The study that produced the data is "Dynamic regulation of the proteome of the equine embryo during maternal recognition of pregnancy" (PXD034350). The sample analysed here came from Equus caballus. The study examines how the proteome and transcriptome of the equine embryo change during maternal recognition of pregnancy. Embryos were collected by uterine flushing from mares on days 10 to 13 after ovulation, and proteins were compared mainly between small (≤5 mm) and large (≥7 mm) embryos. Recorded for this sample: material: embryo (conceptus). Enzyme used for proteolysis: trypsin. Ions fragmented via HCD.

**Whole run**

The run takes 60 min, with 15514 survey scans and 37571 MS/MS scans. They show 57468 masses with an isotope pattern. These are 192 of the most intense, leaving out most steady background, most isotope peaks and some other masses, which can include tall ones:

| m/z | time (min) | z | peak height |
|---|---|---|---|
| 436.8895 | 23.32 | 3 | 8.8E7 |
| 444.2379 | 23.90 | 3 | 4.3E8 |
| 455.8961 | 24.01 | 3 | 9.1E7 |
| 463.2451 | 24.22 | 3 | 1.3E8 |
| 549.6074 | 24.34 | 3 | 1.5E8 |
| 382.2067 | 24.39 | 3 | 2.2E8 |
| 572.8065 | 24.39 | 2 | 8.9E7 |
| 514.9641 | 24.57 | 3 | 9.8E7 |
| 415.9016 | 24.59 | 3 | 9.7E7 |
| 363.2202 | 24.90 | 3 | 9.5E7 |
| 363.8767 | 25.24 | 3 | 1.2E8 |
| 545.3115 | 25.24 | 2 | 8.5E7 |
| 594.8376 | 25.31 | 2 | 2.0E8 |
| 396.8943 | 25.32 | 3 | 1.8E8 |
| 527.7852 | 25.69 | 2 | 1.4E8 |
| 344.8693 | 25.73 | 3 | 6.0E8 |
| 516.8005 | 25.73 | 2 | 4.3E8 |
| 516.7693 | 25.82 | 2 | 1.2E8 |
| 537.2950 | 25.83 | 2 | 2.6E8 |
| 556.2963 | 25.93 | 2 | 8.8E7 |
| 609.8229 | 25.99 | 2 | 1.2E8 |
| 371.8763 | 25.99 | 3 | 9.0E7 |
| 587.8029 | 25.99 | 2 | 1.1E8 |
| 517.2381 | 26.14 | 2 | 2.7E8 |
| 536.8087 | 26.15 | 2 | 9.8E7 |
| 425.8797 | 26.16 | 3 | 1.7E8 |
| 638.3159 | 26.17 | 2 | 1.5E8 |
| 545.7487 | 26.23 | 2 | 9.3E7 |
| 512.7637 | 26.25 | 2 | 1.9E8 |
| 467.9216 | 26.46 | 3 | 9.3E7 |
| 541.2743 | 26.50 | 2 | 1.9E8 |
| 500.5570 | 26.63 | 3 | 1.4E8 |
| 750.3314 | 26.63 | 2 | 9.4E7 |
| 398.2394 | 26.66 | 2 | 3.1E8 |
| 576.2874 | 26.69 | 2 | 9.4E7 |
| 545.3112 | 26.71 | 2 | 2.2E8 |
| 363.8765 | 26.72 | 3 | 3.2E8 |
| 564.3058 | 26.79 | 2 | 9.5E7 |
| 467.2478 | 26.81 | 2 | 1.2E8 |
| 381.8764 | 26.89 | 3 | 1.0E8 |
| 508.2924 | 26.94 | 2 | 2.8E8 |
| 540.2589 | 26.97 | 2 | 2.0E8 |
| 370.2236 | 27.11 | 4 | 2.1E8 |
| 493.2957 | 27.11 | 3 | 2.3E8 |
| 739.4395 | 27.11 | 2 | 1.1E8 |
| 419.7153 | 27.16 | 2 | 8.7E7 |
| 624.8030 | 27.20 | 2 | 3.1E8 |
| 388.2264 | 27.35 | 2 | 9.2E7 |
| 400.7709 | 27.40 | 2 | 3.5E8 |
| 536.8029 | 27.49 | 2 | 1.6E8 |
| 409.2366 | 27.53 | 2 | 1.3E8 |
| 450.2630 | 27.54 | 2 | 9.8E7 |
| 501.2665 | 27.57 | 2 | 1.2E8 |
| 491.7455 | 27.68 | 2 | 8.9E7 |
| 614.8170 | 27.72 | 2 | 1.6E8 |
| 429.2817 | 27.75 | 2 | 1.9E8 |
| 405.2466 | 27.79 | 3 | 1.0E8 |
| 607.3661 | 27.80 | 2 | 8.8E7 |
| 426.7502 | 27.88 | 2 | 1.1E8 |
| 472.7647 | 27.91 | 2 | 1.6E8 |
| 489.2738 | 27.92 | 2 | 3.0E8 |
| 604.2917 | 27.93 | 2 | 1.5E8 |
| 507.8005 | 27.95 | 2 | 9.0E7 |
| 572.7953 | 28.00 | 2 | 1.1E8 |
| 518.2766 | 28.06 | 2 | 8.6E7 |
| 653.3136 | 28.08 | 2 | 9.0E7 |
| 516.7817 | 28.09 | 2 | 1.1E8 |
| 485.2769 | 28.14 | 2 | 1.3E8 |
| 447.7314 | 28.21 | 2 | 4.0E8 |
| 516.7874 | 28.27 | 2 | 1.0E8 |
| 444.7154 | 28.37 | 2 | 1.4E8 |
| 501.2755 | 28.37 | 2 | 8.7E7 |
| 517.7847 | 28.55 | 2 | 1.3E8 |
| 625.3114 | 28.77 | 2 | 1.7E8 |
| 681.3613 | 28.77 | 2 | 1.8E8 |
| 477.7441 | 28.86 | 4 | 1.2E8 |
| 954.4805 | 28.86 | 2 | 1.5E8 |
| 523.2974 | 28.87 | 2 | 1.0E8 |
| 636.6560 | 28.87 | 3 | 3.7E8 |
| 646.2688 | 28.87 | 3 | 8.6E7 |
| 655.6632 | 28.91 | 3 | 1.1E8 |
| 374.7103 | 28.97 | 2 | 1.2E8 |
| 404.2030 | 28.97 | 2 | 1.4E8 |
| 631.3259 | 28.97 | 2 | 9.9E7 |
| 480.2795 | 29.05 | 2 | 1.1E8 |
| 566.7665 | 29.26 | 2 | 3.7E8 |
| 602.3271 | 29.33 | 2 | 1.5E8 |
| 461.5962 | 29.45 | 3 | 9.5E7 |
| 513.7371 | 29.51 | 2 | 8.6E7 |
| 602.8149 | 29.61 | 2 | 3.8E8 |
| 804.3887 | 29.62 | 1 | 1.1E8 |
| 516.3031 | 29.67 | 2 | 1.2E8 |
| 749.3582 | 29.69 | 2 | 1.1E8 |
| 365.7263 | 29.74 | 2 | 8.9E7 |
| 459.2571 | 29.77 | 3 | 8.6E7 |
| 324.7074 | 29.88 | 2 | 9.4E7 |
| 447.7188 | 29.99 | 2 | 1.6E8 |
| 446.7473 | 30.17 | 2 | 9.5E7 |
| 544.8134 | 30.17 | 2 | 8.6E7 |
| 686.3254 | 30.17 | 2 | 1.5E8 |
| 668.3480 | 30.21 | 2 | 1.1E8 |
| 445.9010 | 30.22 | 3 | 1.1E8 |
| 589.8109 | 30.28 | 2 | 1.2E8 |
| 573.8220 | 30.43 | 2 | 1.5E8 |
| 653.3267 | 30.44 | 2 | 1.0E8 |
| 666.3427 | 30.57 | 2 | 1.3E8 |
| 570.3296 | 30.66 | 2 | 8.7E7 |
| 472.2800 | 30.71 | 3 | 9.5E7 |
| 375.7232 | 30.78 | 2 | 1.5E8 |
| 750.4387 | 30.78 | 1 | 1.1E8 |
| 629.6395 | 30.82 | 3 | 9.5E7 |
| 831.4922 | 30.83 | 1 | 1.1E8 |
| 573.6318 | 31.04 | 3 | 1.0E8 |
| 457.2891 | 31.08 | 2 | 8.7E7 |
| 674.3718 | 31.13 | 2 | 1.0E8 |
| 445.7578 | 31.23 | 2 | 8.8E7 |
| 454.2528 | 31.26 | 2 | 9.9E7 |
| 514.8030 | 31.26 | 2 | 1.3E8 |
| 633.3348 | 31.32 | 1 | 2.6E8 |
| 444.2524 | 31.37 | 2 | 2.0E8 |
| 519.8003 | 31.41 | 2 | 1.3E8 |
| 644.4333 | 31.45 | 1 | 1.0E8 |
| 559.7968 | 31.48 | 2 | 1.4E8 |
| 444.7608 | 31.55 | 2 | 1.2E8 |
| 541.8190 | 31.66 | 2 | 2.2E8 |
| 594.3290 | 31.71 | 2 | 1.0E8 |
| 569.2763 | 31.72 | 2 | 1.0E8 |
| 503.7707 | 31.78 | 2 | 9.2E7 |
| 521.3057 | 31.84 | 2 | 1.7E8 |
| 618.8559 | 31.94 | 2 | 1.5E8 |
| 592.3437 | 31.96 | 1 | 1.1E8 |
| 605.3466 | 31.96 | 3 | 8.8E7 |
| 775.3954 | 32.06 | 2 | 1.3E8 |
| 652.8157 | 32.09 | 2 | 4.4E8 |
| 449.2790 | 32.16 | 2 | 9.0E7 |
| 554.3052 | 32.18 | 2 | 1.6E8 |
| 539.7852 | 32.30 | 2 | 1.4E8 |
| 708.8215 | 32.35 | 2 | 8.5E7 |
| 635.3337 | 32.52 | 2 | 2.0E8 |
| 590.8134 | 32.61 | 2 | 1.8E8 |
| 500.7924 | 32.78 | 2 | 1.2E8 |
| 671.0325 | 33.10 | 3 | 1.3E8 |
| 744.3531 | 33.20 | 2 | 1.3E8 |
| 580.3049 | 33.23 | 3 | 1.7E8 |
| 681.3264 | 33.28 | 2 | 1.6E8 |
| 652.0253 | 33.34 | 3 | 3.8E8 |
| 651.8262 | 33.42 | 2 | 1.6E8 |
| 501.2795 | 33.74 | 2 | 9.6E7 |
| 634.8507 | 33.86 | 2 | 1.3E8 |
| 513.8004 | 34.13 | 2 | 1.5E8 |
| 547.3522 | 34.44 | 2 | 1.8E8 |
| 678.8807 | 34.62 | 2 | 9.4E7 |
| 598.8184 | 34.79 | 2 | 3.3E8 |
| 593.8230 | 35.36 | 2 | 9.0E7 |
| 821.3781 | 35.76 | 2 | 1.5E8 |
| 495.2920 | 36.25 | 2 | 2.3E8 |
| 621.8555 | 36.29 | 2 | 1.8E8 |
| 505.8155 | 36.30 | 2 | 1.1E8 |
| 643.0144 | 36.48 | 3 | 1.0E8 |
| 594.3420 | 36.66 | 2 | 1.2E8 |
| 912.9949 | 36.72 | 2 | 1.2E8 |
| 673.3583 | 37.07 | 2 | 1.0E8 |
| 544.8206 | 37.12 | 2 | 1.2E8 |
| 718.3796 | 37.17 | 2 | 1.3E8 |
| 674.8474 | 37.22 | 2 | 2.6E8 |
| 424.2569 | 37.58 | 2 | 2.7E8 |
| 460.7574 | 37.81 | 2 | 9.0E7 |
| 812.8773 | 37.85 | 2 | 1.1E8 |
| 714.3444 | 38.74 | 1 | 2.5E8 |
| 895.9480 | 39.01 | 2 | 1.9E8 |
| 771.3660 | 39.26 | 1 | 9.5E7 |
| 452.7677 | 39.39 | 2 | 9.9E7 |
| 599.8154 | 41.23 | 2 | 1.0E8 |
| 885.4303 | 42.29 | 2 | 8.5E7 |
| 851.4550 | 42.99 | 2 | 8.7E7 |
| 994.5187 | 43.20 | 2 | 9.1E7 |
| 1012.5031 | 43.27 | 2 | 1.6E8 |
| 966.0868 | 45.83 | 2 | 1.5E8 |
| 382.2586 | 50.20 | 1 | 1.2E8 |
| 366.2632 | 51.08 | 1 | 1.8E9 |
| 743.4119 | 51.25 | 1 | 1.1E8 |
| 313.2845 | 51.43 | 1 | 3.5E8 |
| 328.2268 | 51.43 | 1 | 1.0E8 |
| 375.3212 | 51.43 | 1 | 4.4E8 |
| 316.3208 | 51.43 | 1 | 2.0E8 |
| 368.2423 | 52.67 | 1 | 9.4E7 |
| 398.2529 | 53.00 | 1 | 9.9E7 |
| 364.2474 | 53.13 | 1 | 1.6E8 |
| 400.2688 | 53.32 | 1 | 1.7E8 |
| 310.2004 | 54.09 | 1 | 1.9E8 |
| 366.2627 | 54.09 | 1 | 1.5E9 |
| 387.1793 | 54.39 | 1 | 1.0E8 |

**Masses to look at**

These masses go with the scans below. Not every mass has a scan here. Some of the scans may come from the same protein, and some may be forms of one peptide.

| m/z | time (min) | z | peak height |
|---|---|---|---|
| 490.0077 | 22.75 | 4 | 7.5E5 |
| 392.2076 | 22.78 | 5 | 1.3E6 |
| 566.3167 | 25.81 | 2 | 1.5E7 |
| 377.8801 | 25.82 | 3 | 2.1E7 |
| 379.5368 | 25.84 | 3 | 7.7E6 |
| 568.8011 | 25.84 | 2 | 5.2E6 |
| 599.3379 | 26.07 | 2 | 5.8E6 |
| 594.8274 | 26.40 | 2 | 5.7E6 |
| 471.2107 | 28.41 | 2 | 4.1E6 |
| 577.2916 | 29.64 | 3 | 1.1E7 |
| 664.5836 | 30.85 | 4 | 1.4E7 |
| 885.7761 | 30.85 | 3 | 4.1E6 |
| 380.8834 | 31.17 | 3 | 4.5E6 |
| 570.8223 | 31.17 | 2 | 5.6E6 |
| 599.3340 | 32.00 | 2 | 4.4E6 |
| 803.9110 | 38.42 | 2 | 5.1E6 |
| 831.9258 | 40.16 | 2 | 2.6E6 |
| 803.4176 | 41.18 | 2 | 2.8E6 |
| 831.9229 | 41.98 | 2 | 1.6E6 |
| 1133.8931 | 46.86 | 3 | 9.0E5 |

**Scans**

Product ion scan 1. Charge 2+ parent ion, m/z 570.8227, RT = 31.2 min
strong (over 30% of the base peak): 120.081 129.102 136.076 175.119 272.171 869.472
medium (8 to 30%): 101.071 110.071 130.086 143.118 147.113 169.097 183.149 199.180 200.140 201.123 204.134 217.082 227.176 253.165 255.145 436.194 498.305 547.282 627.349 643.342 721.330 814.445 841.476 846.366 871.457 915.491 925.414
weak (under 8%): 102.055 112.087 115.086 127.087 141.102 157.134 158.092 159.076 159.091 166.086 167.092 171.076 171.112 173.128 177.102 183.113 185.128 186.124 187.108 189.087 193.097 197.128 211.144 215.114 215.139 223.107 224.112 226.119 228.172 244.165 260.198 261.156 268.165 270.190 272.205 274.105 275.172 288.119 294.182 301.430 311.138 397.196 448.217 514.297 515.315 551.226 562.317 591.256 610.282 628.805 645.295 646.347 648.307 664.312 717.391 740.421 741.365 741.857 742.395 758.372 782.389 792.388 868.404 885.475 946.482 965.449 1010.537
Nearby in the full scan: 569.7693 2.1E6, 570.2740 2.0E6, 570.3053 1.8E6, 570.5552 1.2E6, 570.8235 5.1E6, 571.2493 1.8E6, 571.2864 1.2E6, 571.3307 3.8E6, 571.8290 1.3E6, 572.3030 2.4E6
Best hit: IRIDELEPR, 0.99
Source protein: Neutral alpha-glucosidase AB (GANAB, F7C4H8)
Peak labels: imm. E at 102.055 | imm. R-NH3 at 112.087 | y1-NH3+ at 158.092 | y1+ at 175.119 | b2-NH3+ at 253.165 | y2-NH3+ at 255.145 | b2+ at 270.190 | y2+ at 272.171 | b4+ at 498.305 | y4+ at 514.297 | prec-NH3++ at 562.317 | b5+ at 627.349 | y5+ at 643.342 | b6+ at 740.421 | y6+ at 758.372 | a7+ at 841.476 | b7+ at 869.472 | y7+ at 871.457 | y8-NH3+ at 1010.537

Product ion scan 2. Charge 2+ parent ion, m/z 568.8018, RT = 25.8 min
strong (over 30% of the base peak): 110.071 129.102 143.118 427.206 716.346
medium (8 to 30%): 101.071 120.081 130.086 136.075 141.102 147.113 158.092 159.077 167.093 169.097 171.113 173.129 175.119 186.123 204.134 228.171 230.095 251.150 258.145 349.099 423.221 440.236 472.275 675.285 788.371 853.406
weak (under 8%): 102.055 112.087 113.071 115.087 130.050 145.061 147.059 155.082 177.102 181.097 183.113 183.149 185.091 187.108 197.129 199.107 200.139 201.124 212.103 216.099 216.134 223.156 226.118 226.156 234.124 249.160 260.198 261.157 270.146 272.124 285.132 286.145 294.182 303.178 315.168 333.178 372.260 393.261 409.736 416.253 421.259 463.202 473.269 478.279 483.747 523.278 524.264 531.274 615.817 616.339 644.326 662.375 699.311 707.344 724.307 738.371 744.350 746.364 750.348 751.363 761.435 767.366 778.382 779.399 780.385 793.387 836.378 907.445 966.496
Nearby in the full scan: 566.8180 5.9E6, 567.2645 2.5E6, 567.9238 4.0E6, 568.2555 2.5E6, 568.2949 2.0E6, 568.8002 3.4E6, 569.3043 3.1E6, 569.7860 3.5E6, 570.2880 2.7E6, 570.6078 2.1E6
Best hit: GLLHFEHQR, 0.98
Source protein: Neutral alpha-glucosidase AB (GANAB, F7C4H8)
Peak labels: imm. Q at 101.071 | imm. E at 102.055 | imm. H at 110.071 | imm. R-NH3 at 112.087 | imm. F at 120.081 | a2+ at 143.118 | y1-NH3+ at 158.092 | b2+ at 171.113 | y1+ at 175.119 | y2+ at 303.178 | a4+ at 393.261 | b4+ at 421.259 | y6++ at 427.206 | y3+ at 440.236 | y7++ at 483.747 | y5+ at 716.346 | y6-NH3+ at 836.378 | y6+ at 853.406 | y7+ at 966.496

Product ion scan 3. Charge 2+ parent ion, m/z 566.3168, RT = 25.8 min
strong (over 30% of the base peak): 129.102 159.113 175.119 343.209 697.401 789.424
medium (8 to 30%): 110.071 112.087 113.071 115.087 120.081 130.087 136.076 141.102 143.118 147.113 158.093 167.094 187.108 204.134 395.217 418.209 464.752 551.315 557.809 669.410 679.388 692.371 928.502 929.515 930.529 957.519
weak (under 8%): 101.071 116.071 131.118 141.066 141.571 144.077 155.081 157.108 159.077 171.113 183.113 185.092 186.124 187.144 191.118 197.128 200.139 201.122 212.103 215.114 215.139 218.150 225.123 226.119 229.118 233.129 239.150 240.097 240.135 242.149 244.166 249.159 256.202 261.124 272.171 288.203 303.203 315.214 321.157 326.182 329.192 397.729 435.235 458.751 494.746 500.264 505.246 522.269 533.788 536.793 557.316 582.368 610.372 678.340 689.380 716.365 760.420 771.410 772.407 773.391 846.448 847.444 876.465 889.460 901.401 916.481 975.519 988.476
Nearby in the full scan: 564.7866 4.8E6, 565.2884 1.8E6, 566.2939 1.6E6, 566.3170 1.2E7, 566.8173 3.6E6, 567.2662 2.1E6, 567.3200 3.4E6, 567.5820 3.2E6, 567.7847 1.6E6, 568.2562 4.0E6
Best hit: SVRPGLSPYR, 0.99
Source protein: Neutral alpha-glucosidase AB (GANAB, F7C4H8)
Peak labels: imm. R-NH3 at 112.087 | imm. Y at 136.076 | internal GL-CO at 143.118 | internal PG at 155.081 | y1-H2O+ at 157.108 | y1-NH3+ at 158.093 | a2+ at 159.113 | internal GL at 171.113 | y1+ at 175.119 | internal LS-H2O at 183.113 | internal SP at 185.092 | b2+ at 187.108 | internal LS at 201.122 | internal PY-CO at 233.129 | internal PY at 261.124 | a3+ at 315.214 | y2-NH3+ at 321.157 | b3-NH3+ at 326.182 | b3+ at 343.209 | y7++ at 395.217 | b8++ at 397.729 | y3-NH3+ at 418.209 | y3+ at 435.235 | y8-NH3++ at 464.752 | y4-NH3+ at 505.246 | y4+ at 522.269 | prec-H2O++ at 557.316 | prec-NH3++ at 557.809 | a6+ at 582.368 | b6+ at 610.372 | b7-H2O+ at 679.388 | y6+ at 692.371 | b7+ at 697.401 | y7-H2O+ at 771.410 | y7-NH3+ at 772.407 | y7+ at 789.424 | y8-NH3+ at 928.502 | a9+ at 929.515 | b9+ at 957.519

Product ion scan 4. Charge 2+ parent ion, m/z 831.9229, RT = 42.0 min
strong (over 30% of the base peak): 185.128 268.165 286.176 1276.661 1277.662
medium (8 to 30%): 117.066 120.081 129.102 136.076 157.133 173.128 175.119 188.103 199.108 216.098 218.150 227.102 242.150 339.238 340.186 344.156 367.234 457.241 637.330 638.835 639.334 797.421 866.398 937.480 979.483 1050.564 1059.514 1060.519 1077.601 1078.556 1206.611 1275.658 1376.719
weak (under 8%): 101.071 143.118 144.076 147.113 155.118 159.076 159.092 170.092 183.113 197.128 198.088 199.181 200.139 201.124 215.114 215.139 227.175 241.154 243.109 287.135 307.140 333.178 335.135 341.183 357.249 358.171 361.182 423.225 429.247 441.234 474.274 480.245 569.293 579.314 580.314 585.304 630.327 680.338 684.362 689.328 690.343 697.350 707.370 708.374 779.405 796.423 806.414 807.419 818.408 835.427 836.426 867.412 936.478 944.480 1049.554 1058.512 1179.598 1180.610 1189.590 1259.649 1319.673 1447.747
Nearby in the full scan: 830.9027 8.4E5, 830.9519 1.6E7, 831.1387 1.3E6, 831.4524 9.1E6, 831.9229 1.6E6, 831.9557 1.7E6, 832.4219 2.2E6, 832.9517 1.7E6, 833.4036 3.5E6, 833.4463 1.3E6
Best hit: (+57.02)-SAAGLQVLNDYLADR, 0.75
Source protein: Eukaryotic translation elongation factor 1 beta 2 (EEF1B2, A0A9L0SWR3), if the peptide is right
Peak labels: imm. Q at 101.071 | a1+ at 117.066 | imm. Y at 136.076 | y1+ at 175.119 | a2+ at 188.103 | b2-H2O+ at 198.088 | b2+ at 216.098 | internal AGL at 242.150 | b3+ at 287.135 | b4+ at 344.156 | y3+ at 361.182 | a5+ at 429.247 | b5+ at 457.241 | b6+ at 585.304 | y5+ at 637.330 | b7+ at 684.362 | y7+ at 866.398 | y8+ at 979.483 | y9+ at 1078.556 | b11+ at 1189.590 | y10+ at 1206.611 | y12+ at 1376.719 | y13+ at 1447.747

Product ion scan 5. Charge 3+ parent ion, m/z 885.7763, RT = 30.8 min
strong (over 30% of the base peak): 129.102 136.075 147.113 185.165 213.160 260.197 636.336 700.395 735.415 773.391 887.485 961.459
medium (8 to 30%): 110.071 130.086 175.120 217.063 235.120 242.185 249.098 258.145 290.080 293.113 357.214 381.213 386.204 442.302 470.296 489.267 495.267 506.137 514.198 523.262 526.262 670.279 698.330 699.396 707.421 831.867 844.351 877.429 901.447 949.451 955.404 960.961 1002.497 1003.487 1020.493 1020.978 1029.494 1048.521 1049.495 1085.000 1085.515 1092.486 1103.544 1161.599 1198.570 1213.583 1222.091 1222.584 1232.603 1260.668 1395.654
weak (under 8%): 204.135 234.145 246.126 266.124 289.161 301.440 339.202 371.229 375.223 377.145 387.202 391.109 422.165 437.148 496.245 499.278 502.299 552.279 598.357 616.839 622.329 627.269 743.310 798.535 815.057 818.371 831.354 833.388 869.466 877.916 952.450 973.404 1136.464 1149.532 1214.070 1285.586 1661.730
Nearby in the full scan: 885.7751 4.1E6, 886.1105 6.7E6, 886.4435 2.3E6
Best hit: LVSGIQHPGSAGGVYETTQHFNDIK, 0.99
Source protein: Lectin, mannose binding 1 (LMAN1, F6WCE5)
Peak labels: imm. H at 110.071 | y1-H2O+ at 129.102 | y1-NH3+ at 130.086 | imm. Y at 136.075 | y1+ at 147.113 | a2+ at 185.165 | b2+ at 213.160 | internal HP at 235.120 | y2-H2O+ at 242.185 | internal SGI at 258.145 | y2+ at 260.197 | internal QH at 266.124 | internal YE at 293.113 | b4-H2O+ at 339.202 | b4+ at 357.214 | y3+ at 375.223 | internal FND at 377.145 | internal SGIQ at 386.204 | y6++ at 387.202 | a5+ at 442.302 | b5+ at 470.296 | y4+ at 489.267 | y9++ at 552.279 | b6+ at 598.357 | b14-NH3++ at 622.329 | y5+ at 636.336 | y11++ at 698.330 | a7+ at 707.421 | b7+ at 735.415 | y6+ at 773.391 | y23+++ at 815.057 | y7+ at 901.447 | y18-NH3++ at 952.450 | y18++ at 960.961 | y18++ isotope at 961.459 | y8+ at 1002.497 | y19-H2O++ at 1020.493 | y19-NH3++ at 1020.978 | y19++ at 1029.494 | y20-NH3++ at 1085.000 | y9+ at 1103.544 | b13+ at 1161.599 | b23++ at 1198.570 | y23-NH3++ at 1213.583 | y23++ at 1222.091 | y23++ isotope at 1222.584 | y10+ at 1232.603 | b14+ at 1260.668 | y11+ at 1395.654

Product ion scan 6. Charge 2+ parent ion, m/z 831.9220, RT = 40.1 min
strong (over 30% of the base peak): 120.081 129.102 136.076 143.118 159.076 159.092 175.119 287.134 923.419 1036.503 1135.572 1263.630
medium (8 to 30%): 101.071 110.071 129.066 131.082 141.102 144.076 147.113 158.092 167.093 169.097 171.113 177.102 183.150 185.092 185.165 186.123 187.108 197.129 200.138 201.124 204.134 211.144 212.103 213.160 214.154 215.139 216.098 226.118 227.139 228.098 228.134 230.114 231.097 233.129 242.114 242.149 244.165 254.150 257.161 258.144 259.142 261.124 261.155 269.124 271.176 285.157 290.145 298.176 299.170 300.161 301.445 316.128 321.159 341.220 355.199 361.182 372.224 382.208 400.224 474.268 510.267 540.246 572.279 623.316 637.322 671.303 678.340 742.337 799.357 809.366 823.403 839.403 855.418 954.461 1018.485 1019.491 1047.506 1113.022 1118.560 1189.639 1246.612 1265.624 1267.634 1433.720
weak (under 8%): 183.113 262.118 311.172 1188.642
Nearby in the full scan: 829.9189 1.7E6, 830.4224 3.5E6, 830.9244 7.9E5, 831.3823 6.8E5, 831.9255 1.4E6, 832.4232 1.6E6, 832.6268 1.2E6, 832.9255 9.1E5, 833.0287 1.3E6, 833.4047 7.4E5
Best hit: SAAGLQVLND(+57.02)YLADR, 0.75
Source protein: Eukaryotic translation elongation factor 1 beta 2 (EEF1B2, A0A9L0SWR3), if the peptide is right
Peak labels: imm. Q at 101.071 | internal AG at 129.066 | a2+ at 131.082 | imm. Y at 136.076 | internal GL-CO at 143.118 | y1-NH3+ at 158.092 | b2+ at 159.076 | internal GL at 171.113 | y1+ at 175.119 | internal VL-CO at 185.165 | internal QV-CO at 200.138 | b3-H2O+ at 212.103 | internal VL at 213.160 | internal LQ-CO at 214.154 | internal QV at 228.134 | b3+ at 230.114 | internal LQ at 242.149 | b4-H2O+ at 269.124 | b4+ at 287.134 | y2+ at 290.145 | internal GLQ at 299.170 | internal LQV at 341.220 | y3+ at 361.182 | b5-H2O+ at 382.208 | y4+ at 474.268 | b6-H2O+ at 510.267 | y10-H2O++ at 623.316 | y7+ at 923.419 | y8-H2O+ at 1018.485 | y8-H2O+ isotope at 1019.491 | y8+ at 1036.503 | y9+ at 1135.572 | y10-NH3+ at 1246.612 | y10+ at 1263.630

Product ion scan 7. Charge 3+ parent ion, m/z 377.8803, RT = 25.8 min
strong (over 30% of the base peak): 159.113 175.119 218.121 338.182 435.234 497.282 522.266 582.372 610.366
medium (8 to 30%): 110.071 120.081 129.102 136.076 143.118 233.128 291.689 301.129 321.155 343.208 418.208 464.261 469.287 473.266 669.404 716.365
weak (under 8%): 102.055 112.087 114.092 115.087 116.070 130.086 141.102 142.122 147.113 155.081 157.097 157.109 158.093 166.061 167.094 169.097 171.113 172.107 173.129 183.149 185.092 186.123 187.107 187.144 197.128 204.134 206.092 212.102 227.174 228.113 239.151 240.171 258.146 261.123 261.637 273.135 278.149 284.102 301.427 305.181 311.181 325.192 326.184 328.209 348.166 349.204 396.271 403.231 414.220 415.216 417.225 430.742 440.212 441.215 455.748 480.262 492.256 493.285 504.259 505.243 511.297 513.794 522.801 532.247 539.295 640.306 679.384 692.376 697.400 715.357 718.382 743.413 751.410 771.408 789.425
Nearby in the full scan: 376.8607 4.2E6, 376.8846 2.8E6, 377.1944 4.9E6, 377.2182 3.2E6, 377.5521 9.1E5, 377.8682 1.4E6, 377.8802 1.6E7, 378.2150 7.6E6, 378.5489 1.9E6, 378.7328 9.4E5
The same neutral mass as scan 3, in a different charge state and at about the same time. Recurring here: that scan's b3+, b6+, b7+, y1+, y3+, y4+, y6+ and y7+.
Best hit: SVRPGLSPYR, 0.99
Source protein: Neutral alpha-glucosidase AB (GANAB, F7C4H8)
Peak labels: imm. R-NH3 at 112.087 | imm. Y at 136.076 | internal GL-CO at 143.118 | internal PG at 155.081 | internal SP-CO at 157.097 | y1-H2O+ at 157.109 | y1-NH3+ at 158.093 | a2+ at 159.113 | b2-H2O+ at 169.097 | internal GL at 171.113 | b3++ at 172.107 | y1+ at 175.119 | internal SP at 185.092 | b2+ at 187.107 | y3++ at 218.121 | internal PY-CO at 233.128 | internal GLS at 258.146 | internal PY at 261.123 | y4++ at 261.637 | internal RPG at 311.181 | y2-NH3+ at 321.155 | b3-NH3+ at 326.184 | y2+ at 338.182 | b3+ at 343.208 | b7++ at 349.204 | y3-H2O+ at 417.225 | y3-NH3+ at 418.208 | y3+ at 435.234 | y8-H2O++ at 464.261 | a5+ at 469.287 | y8++ at 473.266 | b5+ at 497.282 | y4-H2O+ at 504.259 | y4-NH3+ at 505.243 | y9-H2O++ at 513.794 | y4+ at 522.266 | y9++ at 522.801 | a6+ at 582.372 | b6+ at 610.366 | a7+ at 669.404 | b7-H2O+ at 679.384 | y6+ at 692.376 | b7+ at 697.400 | y7-H2O+ at 771.408 | y7+ at 789.425

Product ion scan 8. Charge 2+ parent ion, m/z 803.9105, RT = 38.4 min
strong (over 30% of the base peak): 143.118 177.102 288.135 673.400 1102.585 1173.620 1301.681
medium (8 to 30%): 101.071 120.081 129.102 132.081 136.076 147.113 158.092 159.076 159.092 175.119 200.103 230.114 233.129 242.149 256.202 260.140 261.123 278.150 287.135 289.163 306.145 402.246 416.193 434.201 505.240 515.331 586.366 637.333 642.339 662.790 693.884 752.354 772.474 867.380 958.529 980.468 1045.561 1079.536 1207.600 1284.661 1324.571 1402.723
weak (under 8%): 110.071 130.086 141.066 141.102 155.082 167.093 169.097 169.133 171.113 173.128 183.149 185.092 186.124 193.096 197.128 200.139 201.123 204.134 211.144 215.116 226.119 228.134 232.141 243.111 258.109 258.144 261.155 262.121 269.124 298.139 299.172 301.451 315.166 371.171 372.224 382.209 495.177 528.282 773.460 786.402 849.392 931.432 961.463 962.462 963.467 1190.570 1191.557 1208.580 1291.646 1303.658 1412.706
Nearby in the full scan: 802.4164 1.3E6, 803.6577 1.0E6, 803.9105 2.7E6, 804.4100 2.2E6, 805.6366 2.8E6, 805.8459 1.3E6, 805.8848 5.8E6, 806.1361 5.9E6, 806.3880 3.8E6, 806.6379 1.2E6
Best hit: SAAGLQVLN(+0.98)DYLADR, 0.99
Source protein: Eukaryotic translation elongation factor 1 beta 2 (EEF1B2, A0A9L0SWR3)
Peak labels: imm. Q at 101.071 | imm. Y at 136.076 | b2-H2O+ at 141.066 | y1-NH3+ at 158.092 | b2+ at 159.076 | y1+ at 175.119 | b3+ at 230.114 | b4-H2O+ at 269.124 | b4+ at 287.135 | b5-H2O+ at 382.209 | y7++ at 434.201 | b6+ at 528.282 | y5+ at 637.333 | y6+ at 752.354 | y7+ at 867.380 | y8-H2O+ at 962.462 | y8+ at 980.468 | y9+ at 1079.536 | y10-NH3+ at 1190.570 | y10+ at 1207.600 | y11-NH3+ at 1303.658

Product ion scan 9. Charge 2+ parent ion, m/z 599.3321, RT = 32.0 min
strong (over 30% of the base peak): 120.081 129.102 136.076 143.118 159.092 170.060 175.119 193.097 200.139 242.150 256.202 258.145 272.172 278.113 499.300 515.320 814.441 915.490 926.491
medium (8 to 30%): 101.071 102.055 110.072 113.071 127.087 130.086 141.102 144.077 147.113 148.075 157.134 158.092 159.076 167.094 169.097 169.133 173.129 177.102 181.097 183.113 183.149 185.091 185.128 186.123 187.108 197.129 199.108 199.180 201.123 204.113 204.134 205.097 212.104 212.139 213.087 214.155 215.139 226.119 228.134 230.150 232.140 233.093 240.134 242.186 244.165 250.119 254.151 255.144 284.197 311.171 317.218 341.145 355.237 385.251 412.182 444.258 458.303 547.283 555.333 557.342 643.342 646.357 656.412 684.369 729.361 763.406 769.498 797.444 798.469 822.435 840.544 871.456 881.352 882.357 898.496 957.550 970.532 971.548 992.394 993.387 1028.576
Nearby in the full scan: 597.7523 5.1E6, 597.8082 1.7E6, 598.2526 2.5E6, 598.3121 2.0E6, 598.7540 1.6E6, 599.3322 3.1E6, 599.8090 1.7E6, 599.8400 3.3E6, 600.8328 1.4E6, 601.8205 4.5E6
Best hit: (+57.02)-IRIDELEPR, 0.40
Source protein: Neutral alpha-glucosidase AB (GANAB, F7C4H8), if the peptide is right
Peak labels: imm. E at 102.055 | a1+ at 143.118 | y1-NH3+ at 158.092 | y1+ at 175.119 | y2-NH3+ at 255.144 | y2+ at 272.172 | b4+ at 555.333 | y5+ at 643.342 | b5+ at 684.369 | b6+ at 797.444 | y7+ at 871.456 | a7+ at 898.496 | b7+ at 926.491

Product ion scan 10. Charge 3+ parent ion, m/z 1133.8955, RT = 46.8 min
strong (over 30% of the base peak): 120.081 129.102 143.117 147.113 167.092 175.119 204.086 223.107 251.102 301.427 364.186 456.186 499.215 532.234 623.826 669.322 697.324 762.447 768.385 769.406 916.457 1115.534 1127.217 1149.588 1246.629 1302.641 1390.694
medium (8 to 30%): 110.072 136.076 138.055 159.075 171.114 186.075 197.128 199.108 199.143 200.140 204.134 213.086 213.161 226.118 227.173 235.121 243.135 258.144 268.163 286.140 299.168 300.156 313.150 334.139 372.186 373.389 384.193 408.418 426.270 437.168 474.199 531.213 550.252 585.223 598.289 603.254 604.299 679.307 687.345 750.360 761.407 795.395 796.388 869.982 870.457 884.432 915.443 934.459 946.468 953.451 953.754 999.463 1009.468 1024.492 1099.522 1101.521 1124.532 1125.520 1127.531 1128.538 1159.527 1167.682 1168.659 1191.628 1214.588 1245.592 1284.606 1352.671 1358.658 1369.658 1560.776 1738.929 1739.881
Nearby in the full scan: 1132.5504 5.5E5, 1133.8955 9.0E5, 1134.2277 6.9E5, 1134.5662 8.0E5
Best hit: SYIEGFVPSQADVAVFEAVSGPPPADLC(+57.02)HALR, 0.90
Source protein: Eukaryotic translation elongation factor 1 beta 2 (EEF1B2, A0A9L0SWR3)
Peak labels: imm. H at 110.072 | imm. F at 120.081 | imm. Y at 136.076 | y1+ at 175.119 | a2+ at 223.107 | b2+ at 251.102 | internal AVS at 258.144 | internal ADV at 286.140 | internal IEG at 300.156 | internal PSQ at 313.150 | internal EGF at 334.139 | b3+ at 364.186 | internal PSQAD at 499.215 | b5-H2O+ at 532.234 | b5+ at 550.252 | y11++ at 623.826 | a6+ at 669.322 | b6-H2O+ at 679.307 | y13-NH3++ at 687.345 | b6+ at 697.324 | y6+ at 769.406 | b7+ at 796.388 | y7+ at 884.432 | y10+ at 1149.588 | y24-NH3++ at 1245.592 | y11+ at 1246.629 | y25++ at 1302.641 | y13+ at 1390.694 | y15+ at 1560.776

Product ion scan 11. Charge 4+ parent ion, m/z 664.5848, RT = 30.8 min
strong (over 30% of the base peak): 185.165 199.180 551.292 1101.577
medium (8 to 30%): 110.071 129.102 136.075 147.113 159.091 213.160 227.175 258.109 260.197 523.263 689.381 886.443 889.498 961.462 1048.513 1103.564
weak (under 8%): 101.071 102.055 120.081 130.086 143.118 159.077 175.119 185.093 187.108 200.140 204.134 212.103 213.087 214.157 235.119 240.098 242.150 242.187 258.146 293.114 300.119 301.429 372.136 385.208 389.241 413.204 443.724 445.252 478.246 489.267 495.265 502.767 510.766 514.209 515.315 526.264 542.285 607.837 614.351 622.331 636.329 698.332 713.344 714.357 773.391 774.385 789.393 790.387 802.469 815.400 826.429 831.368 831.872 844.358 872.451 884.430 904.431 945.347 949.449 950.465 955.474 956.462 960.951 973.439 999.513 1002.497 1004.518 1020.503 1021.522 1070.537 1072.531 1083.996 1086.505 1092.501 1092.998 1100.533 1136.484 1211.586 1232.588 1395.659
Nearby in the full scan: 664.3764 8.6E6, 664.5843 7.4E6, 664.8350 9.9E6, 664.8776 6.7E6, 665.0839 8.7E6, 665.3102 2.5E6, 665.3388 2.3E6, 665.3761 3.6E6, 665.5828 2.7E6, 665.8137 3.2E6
Same neutral mass as scan 5, in a different charge state and at about the same time. The peaks in common include that scan's y5+, y6+, y8+, y9+, y10+, y11+, y11++ and y18++.
Best hit: LVSGIQHPGSAGGVYETTQHFNDIK, 0.99
Source protein: Lectin, mannose binding 1 (LMAN1, F6WCE5)
Peak labels: imm. Q at 101.071 | imm. E at 102.055 | imm. H at 110.071 | imm. F at 120.081 | y1-H2O+ at 129.102 | y1-NH3+ at 130.086 | imm. Y at 136.075 | y1+ at 147.113 | a2+ at 185.165 | b2+ at 213.160 | y2-H2O+ at 242.187 | internal SGI at 258.146 | y2+ at 260.197 | b9++ at 445.252 | y4+ at 489.267 | b14-NH3++ at 622.331 | y5+ at 636.329 | y11++ at 698.332 | y6+ at 773.391 | b9-NH3+ at 872.451 | y7-NH3+ at 884.430 | b9+ at 889.498 | y18++ at 960.951 | y8+ at 1002.497 | y9-NH3+ at 1086.505 | y9+ at 1103.564 | y10+ at 1232.588 | y11+ at 1395.659
Likely co-fragmented peptide: LIPDSIGKDIEK (2+, m/z 664.37): b2+ at 227.175 | y3+ at 389.241 | y6+ at 689.381 | y7+ at 802.469 | y9+ at 1004.518 | y10+ at 1101.577

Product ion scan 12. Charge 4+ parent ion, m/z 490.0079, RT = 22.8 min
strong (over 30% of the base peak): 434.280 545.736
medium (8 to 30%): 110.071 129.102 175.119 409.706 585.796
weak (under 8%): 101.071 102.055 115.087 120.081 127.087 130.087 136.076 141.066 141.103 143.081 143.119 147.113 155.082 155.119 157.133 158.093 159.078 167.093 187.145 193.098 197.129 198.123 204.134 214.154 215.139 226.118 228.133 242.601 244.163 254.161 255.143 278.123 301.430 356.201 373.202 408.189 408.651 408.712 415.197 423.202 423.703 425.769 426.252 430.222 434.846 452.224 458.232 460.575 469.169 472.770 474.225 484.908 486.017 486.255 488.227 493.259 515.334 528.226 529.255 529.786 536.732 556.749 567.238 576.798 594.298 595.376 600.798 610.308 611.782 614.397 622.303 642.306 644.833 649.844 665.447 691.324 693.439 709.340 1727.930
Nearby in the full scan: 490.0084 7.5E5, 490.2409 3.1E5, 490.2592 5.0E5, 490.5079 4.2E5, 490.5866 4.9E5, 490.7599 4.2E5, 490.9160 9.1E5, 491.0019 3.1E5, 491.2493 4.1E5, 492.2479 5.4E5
Best hit: AAGRHESHEDPRVVAAVR, 0.99
Source protein: Nipsnap homolog 3B (NIPSNAP3A, A0A9L0T788)
Peak labels: imm. E at 102.055 | imm. H at 110.071 | a2+ at 115.087 | b2+ at 143.081 | y1-NH3+ at 158.093 | y1+ at 175.119 | internal PR at 254.161 | b4+ at 356.201 | b8++ at 423.703 | y8-NH3++ at 425.769 | y8++ at 434.280 | internal SHED at 469.169 | b9++ at 488.227 | b5+ at 493.259 | y5+ at 515.334 | b10-H2O++ at 536.732 | b10++ at 545.736 | y6+ at 614.397 | b6+ at 622.303 | b7-H2O+ at 691.324 | b7+ at 709.340

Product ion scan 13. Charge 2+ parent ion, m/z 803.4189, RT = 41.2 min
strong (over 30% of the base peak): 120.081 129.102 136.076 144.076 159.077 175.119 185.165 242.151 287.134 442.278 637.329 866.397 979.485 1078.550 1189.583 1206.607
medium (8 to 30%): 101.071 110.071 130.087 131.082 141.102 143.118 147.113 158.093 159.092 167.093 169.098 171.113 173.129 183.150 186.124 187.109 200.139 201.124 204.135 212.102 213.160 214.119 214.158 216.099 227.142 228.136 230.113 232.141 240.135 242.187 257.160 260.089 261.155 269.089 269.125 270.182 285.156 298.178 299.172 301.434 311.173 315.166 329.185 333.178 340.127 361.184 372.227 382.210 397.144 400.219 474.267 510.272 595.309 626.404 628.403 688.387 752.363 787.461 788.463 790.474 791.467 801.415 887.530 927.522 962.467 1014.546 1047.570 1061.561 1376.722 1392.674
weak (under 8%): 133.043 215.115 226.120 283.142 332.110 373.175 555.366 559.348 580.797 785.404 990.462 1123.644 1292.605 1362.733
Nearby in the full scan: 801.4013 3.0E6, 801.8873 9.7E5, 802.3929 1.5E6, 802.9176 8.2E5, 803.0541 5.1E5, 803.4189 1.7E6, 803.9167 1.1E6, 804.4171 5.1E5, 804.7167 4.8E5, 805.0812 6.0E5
Against scan 8, the neutral mass is about 0.98 Da lighter. Recurring here: that scan's b2+, b3+, b4+, y1+, y5+ and y6+. Shifted by that mass: that scan's y7+ to 866.397, y8+ to 979.485, y9+ to 1078.550, y10+ to 1206.607.
Best hit: SAAGLQVLNDYLADR, 0.90
Source protein: Eukaryotic translation elongation factor 1 beta 2 (EEF1B2, A0A9L0SWR3)
Peak labels: imm. Q at 101.071 | a2+ at 131.082 | imm. Y at 136.076 | y1-NH3+ at 158.093 | b2+ at 159.077 | y1+ at 175.119 | b3-H2O+ at 212.102 | b3+ at 230.113 | internal AGL at 242.151 | b4-H2O+ at 269.125 | b4+ at 287.134 | internal GLQ at 299.172 | y3+ at 361.184 | a5+ at 372.227 | b5-H2O+ at 382.210 | b5+ at 400.219 | y4+ at 474.267 | b6-H2O+ at 510.272 | y5+ at 637.329 | y6+ at 752.363 | y7+ at 866.397 | y8-NH3+ at 962.467 | y8+ at 979.485 | y9+ at 1078.550 | y10-NH3+ at 1189.583 | y10+ at 1206.607 | y12+ at 1376.722

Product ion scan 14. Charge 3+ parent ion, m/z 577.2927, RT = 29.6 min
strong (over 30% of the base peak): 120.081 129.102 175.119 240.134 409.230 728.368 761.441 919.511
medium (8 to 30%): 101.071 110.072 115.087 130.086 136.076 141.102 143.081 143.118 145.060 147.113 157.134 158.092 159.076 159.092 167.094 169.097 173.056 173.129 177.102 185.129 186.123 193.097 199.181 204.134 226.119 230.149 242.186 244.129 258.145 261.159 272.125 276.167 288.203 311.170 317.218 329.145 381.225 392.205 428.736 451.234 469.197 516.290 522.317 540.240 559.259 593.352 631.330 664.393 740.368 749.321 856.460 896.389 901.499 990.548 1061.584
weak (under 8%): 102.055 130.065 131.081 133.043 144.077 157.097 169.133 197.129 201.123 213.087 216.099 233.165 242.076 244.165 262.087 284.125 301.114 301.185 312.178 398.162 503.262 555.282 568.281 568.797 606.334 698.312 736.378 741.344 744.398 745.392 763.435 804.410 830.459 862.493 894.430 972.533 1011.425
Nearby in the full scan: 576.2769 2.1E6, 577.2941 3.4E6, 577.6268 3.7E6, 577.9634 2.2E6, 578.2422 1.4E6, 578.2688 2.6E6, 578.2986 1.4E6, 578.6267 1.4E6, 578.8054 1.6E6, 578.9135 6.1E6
Best hit: DGVGGDPAAAGTPAALPHR, 0.99
Source protein: Lectin, mannose binding 1 (LMAN1, F6WCE5)
Peak labels: imm. H at 110.072 | a2+ at 145.060 | y1-NH3+ at 158.092 | b2+ at 173.056 | y1+ at 175.119 | internal PAA at 240.134 | a3+ at 244.129 | b3+ at 272.125 | internal DPA at 284.125 | internal PAAA at 311.170 | y2+ at 312.178 | b4+ at 329.145 | y7++ at 381.225 | y3-NH3+ at 392.205 | y3+ at 409.230 | y4+ at 522.317 | y5+ at 593.352 | y13-H2O++ at 606.334 | y6+ at 664.393 | y7+ at 761.441 | y8+ at 862.493 | y9-H2O+ at 901.499 | y9+ at 919.511 | y10-H2O+ at 972.533 | y10+ at 990.548 | y11+ at 1061.584

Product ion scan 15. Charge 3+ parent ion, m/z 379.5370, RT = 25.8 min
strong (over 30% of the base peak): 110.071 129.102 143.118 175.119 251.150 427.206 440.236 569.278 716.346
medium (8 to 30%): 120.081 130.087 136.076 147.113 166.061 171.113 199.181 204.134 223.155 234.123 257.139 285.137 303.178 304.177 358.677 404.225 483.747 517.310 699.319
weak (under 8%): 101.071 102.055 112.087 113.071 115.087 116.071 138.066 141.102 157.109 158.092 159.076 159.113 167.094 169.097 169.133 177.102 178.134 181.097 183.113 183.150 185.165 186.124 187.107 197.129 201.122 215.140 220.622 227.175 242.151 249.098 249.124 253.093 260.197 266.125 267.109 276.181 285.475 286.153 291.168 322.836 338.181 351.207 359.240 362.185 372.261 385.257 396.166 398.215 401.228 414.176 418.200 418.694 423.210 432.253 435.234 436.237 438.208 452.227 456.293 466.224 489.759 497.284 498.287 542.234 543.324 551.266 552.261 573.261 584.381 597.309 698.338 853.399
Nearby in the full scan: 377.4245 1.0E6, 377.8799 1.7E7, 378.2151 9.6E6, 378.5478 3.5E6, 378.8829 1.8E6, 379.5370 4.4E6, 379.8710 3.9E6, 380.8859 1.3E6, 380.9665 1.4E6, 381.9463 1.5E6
Same neutral mass as scan 2, at another charge and at about the same time. Shared peaks include scan 2's b2+, y1+, y2+, y3+, y5+, y6+, y6++ and y7++.
Best hit: GLLHFEHQR, 0.99
Source protein: Neutral alpha-glucosidase AB (GANAB, F7C4H8)
Peak labels: imm. Q at 101.071 | imm. E at 102.055 | imm. H at 110.071 | imm. R-NH3 at 112.087 | imm. F at 120.081 | a2+ at 143.118 | y1-H2O+ at 157.109 | y1-NH3+ at 158.092 | b2+ at 171.113 | y1+ at 175.119 | internal LL-CO at 199.181 | y3++ at 220.622 | internal LH-CO at 223.155 | internal LL at 227.175 | internal EH-H2O at 249.098 | internal LH at 251.150 | internal HF-CO at 257.139 | internal HQ at 266.125 | internal EH at 267.109 | internal HF at 285.137 | y2-NH3+ at 286.153 | y2+ at 303.178 | y7+++ at 322.836 | y5++ at 358.677 | internal HFE-H2O at 396.166 | internal HFE at 414.176 | y6-H2O++ at 418.200 | y6-NH3++ at 418.694 | y3-NH3+ at 423.210 | y6++ at 427.206 | y3+ at 440.236 | y7++ at 483.747 | internal FEHQ at 542.234 | y4-H2O+ at 551.266 | y4+ at 569.278 | y5-H2O+ at 698.338 | y5-NH3+ at 699.319 | y5+ at 716.346 | y6+ at 853.399

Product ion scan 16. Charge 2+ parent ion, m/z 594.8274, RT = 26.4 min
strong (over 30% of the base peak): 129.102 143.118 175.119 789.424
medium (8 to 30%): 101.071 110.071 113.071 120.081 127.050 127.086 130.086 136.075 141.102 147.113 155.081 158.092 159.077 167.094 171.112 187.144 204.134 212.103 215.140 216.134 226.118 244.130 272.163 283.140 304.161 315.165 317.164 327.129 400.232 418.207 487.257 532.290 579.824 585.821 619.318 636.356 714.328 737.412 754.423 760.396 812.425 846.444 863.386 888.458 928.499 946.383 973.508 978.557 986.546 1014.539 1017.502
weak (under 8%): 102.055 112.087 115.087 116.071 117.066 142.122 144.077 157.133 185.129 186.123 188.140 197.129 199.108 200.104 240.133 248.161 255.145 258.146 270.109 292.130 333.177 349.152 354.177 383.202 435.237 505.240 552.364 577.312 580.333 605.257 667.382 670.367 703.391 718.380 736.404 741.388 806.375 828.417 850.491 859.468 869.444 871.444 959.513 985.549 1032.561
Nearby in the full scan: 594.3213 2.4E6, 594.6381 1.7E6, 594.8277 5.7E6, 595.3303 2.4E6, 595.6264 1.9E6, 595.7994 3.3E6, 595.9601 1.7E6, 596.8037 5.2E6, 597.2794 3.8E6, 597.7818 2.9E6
Relative to scan 7, this peptide measures about 57.02 Da heavier. Recurring here: that scan's y1+, y3+ and y7+. Moved by the same mass: scan 7's b2+ to 244.130, b3+ to 400.232, b6+ to 667.382, b7+ to 754.423.
Best hit: (+57.02)-SVRPGLSPYR, 0.50
Source protein: Neutral alpha-glucosidase AB (GANAB, F7C4H8), if the peptide is right
Peak labels: imm. R-NH3 at 112.087 | a1+ at 117.066 | imm. Y at 136.075 | y1-NH3+ at 158.092 | y1+ at 175.119 | a2+ at 216.134 | b2-H2O+ at 226.118 | internal GLS-H2O at 240.133 | b2+ at 244.130 | internal GLS at 258.146 | b3-NH3+ at 383.202 | b3+ at 400.232 | y3-NH3+ at 418.207 | y3+ at 435.237 | y4-NH3+ at 505.240 | prec-H2O++ at 585.821 | b6+ at 667.382 | b7-H2O+ at 736.404 | b7+ at 754.423 | y7+ at 789.424 | y8-NH3+ at 928.499 | a9+ at 986.546 | b9+ at 1014.539

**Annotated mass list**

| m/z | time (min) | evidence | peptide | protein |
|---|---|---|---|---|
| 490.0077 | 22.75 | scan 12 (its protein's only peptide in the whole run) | AAGRHESHEDPRVVAAVR | NIPSNAP3A (rests on one peptide) |
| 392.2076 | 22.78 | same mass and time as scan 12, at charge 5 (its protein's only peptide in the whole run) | AAGRHESHEDPRVVAAVR | NIPSNAP3A (rests on one peptide) |
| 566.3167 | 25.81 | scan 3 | SVRPGLSPYR | GANAB |
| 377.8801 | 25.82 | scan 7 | SVRPGLSPYR | GANAB |
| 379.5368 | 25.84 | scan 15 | GLLHFEHQR | GANAB |
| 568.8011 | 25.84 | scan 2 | GLLHFEHQR | GANAB |
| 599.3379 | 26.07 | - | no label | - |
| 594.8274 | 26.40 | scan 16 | (+57.02)-SVRPGLSPYR (uncertain) | GANAB, if the peptide is right |
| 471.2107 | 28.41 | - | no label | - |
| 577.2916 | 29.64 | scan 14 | DGVGGDPAAAGTPAALPHR | LMAN1 |
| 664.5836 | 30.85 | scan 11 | LVSGIQHPGSAGGVYETTQHFNDIK | LMAN1 |
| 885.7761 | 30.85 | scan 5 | LVSGIQHPGSAGGVYETTQHFNDIK | LMAN1 |
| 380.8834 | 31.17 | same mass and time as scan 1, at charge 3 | IRIDELEPR | GANAB |
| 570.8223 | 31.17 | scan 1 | IRIDELEPR | GANAB |
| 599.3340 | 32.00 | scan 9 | (+57.02)-IRIDELEPR (only a guess) | GANAB, if the peptide is right |
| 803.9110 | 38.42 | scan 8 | SAAGLQVLN(+0.98)DYLADR | EEF1B2 |
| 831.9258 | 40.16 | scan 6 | SAAGLQVLND(+57.02)YLADR (uncertain) | EEF1B2, if the peptide is right |
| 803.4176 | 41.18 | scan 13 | SAAGLQVLNDYLADR | EEF1B2 |
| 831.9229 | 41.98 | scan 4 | (+57.02)-SAAGLQVLNDYLADR (uncertain) | EEF1B2, if the peptide is right |
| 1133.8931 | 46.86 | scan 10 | SYIEGFVPSQADVAVFEAVSGPPPADLC(+57.02)HALR | EEF1B2 |

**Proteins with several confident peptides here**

- Scans 1, 2, 3, 7 and 15: 3 peptides of Neutral alpha-glucosidase AB (GANAB, F7C4H8). These scans cover residues 52-61, 101-109 and 174-182 of its 966 residues. Scans 9 and 16 may belong here too.
- Scans 5, 11 and 14: 2 peptides of Lectin, mannose binding 1 (LMAN1, F6WCE5). These scans cover residues 31-49 and 421-445 of its 579 residues.
- Scans 8, 10 and 13: 2 peptides of Eukaryotic translation elongation factor 1 beta 2 (EEF1B2, A0A9L0SWR3). These scans cover residues 8-54 of its 82 residues. Scans 4 and 6 may belong here too.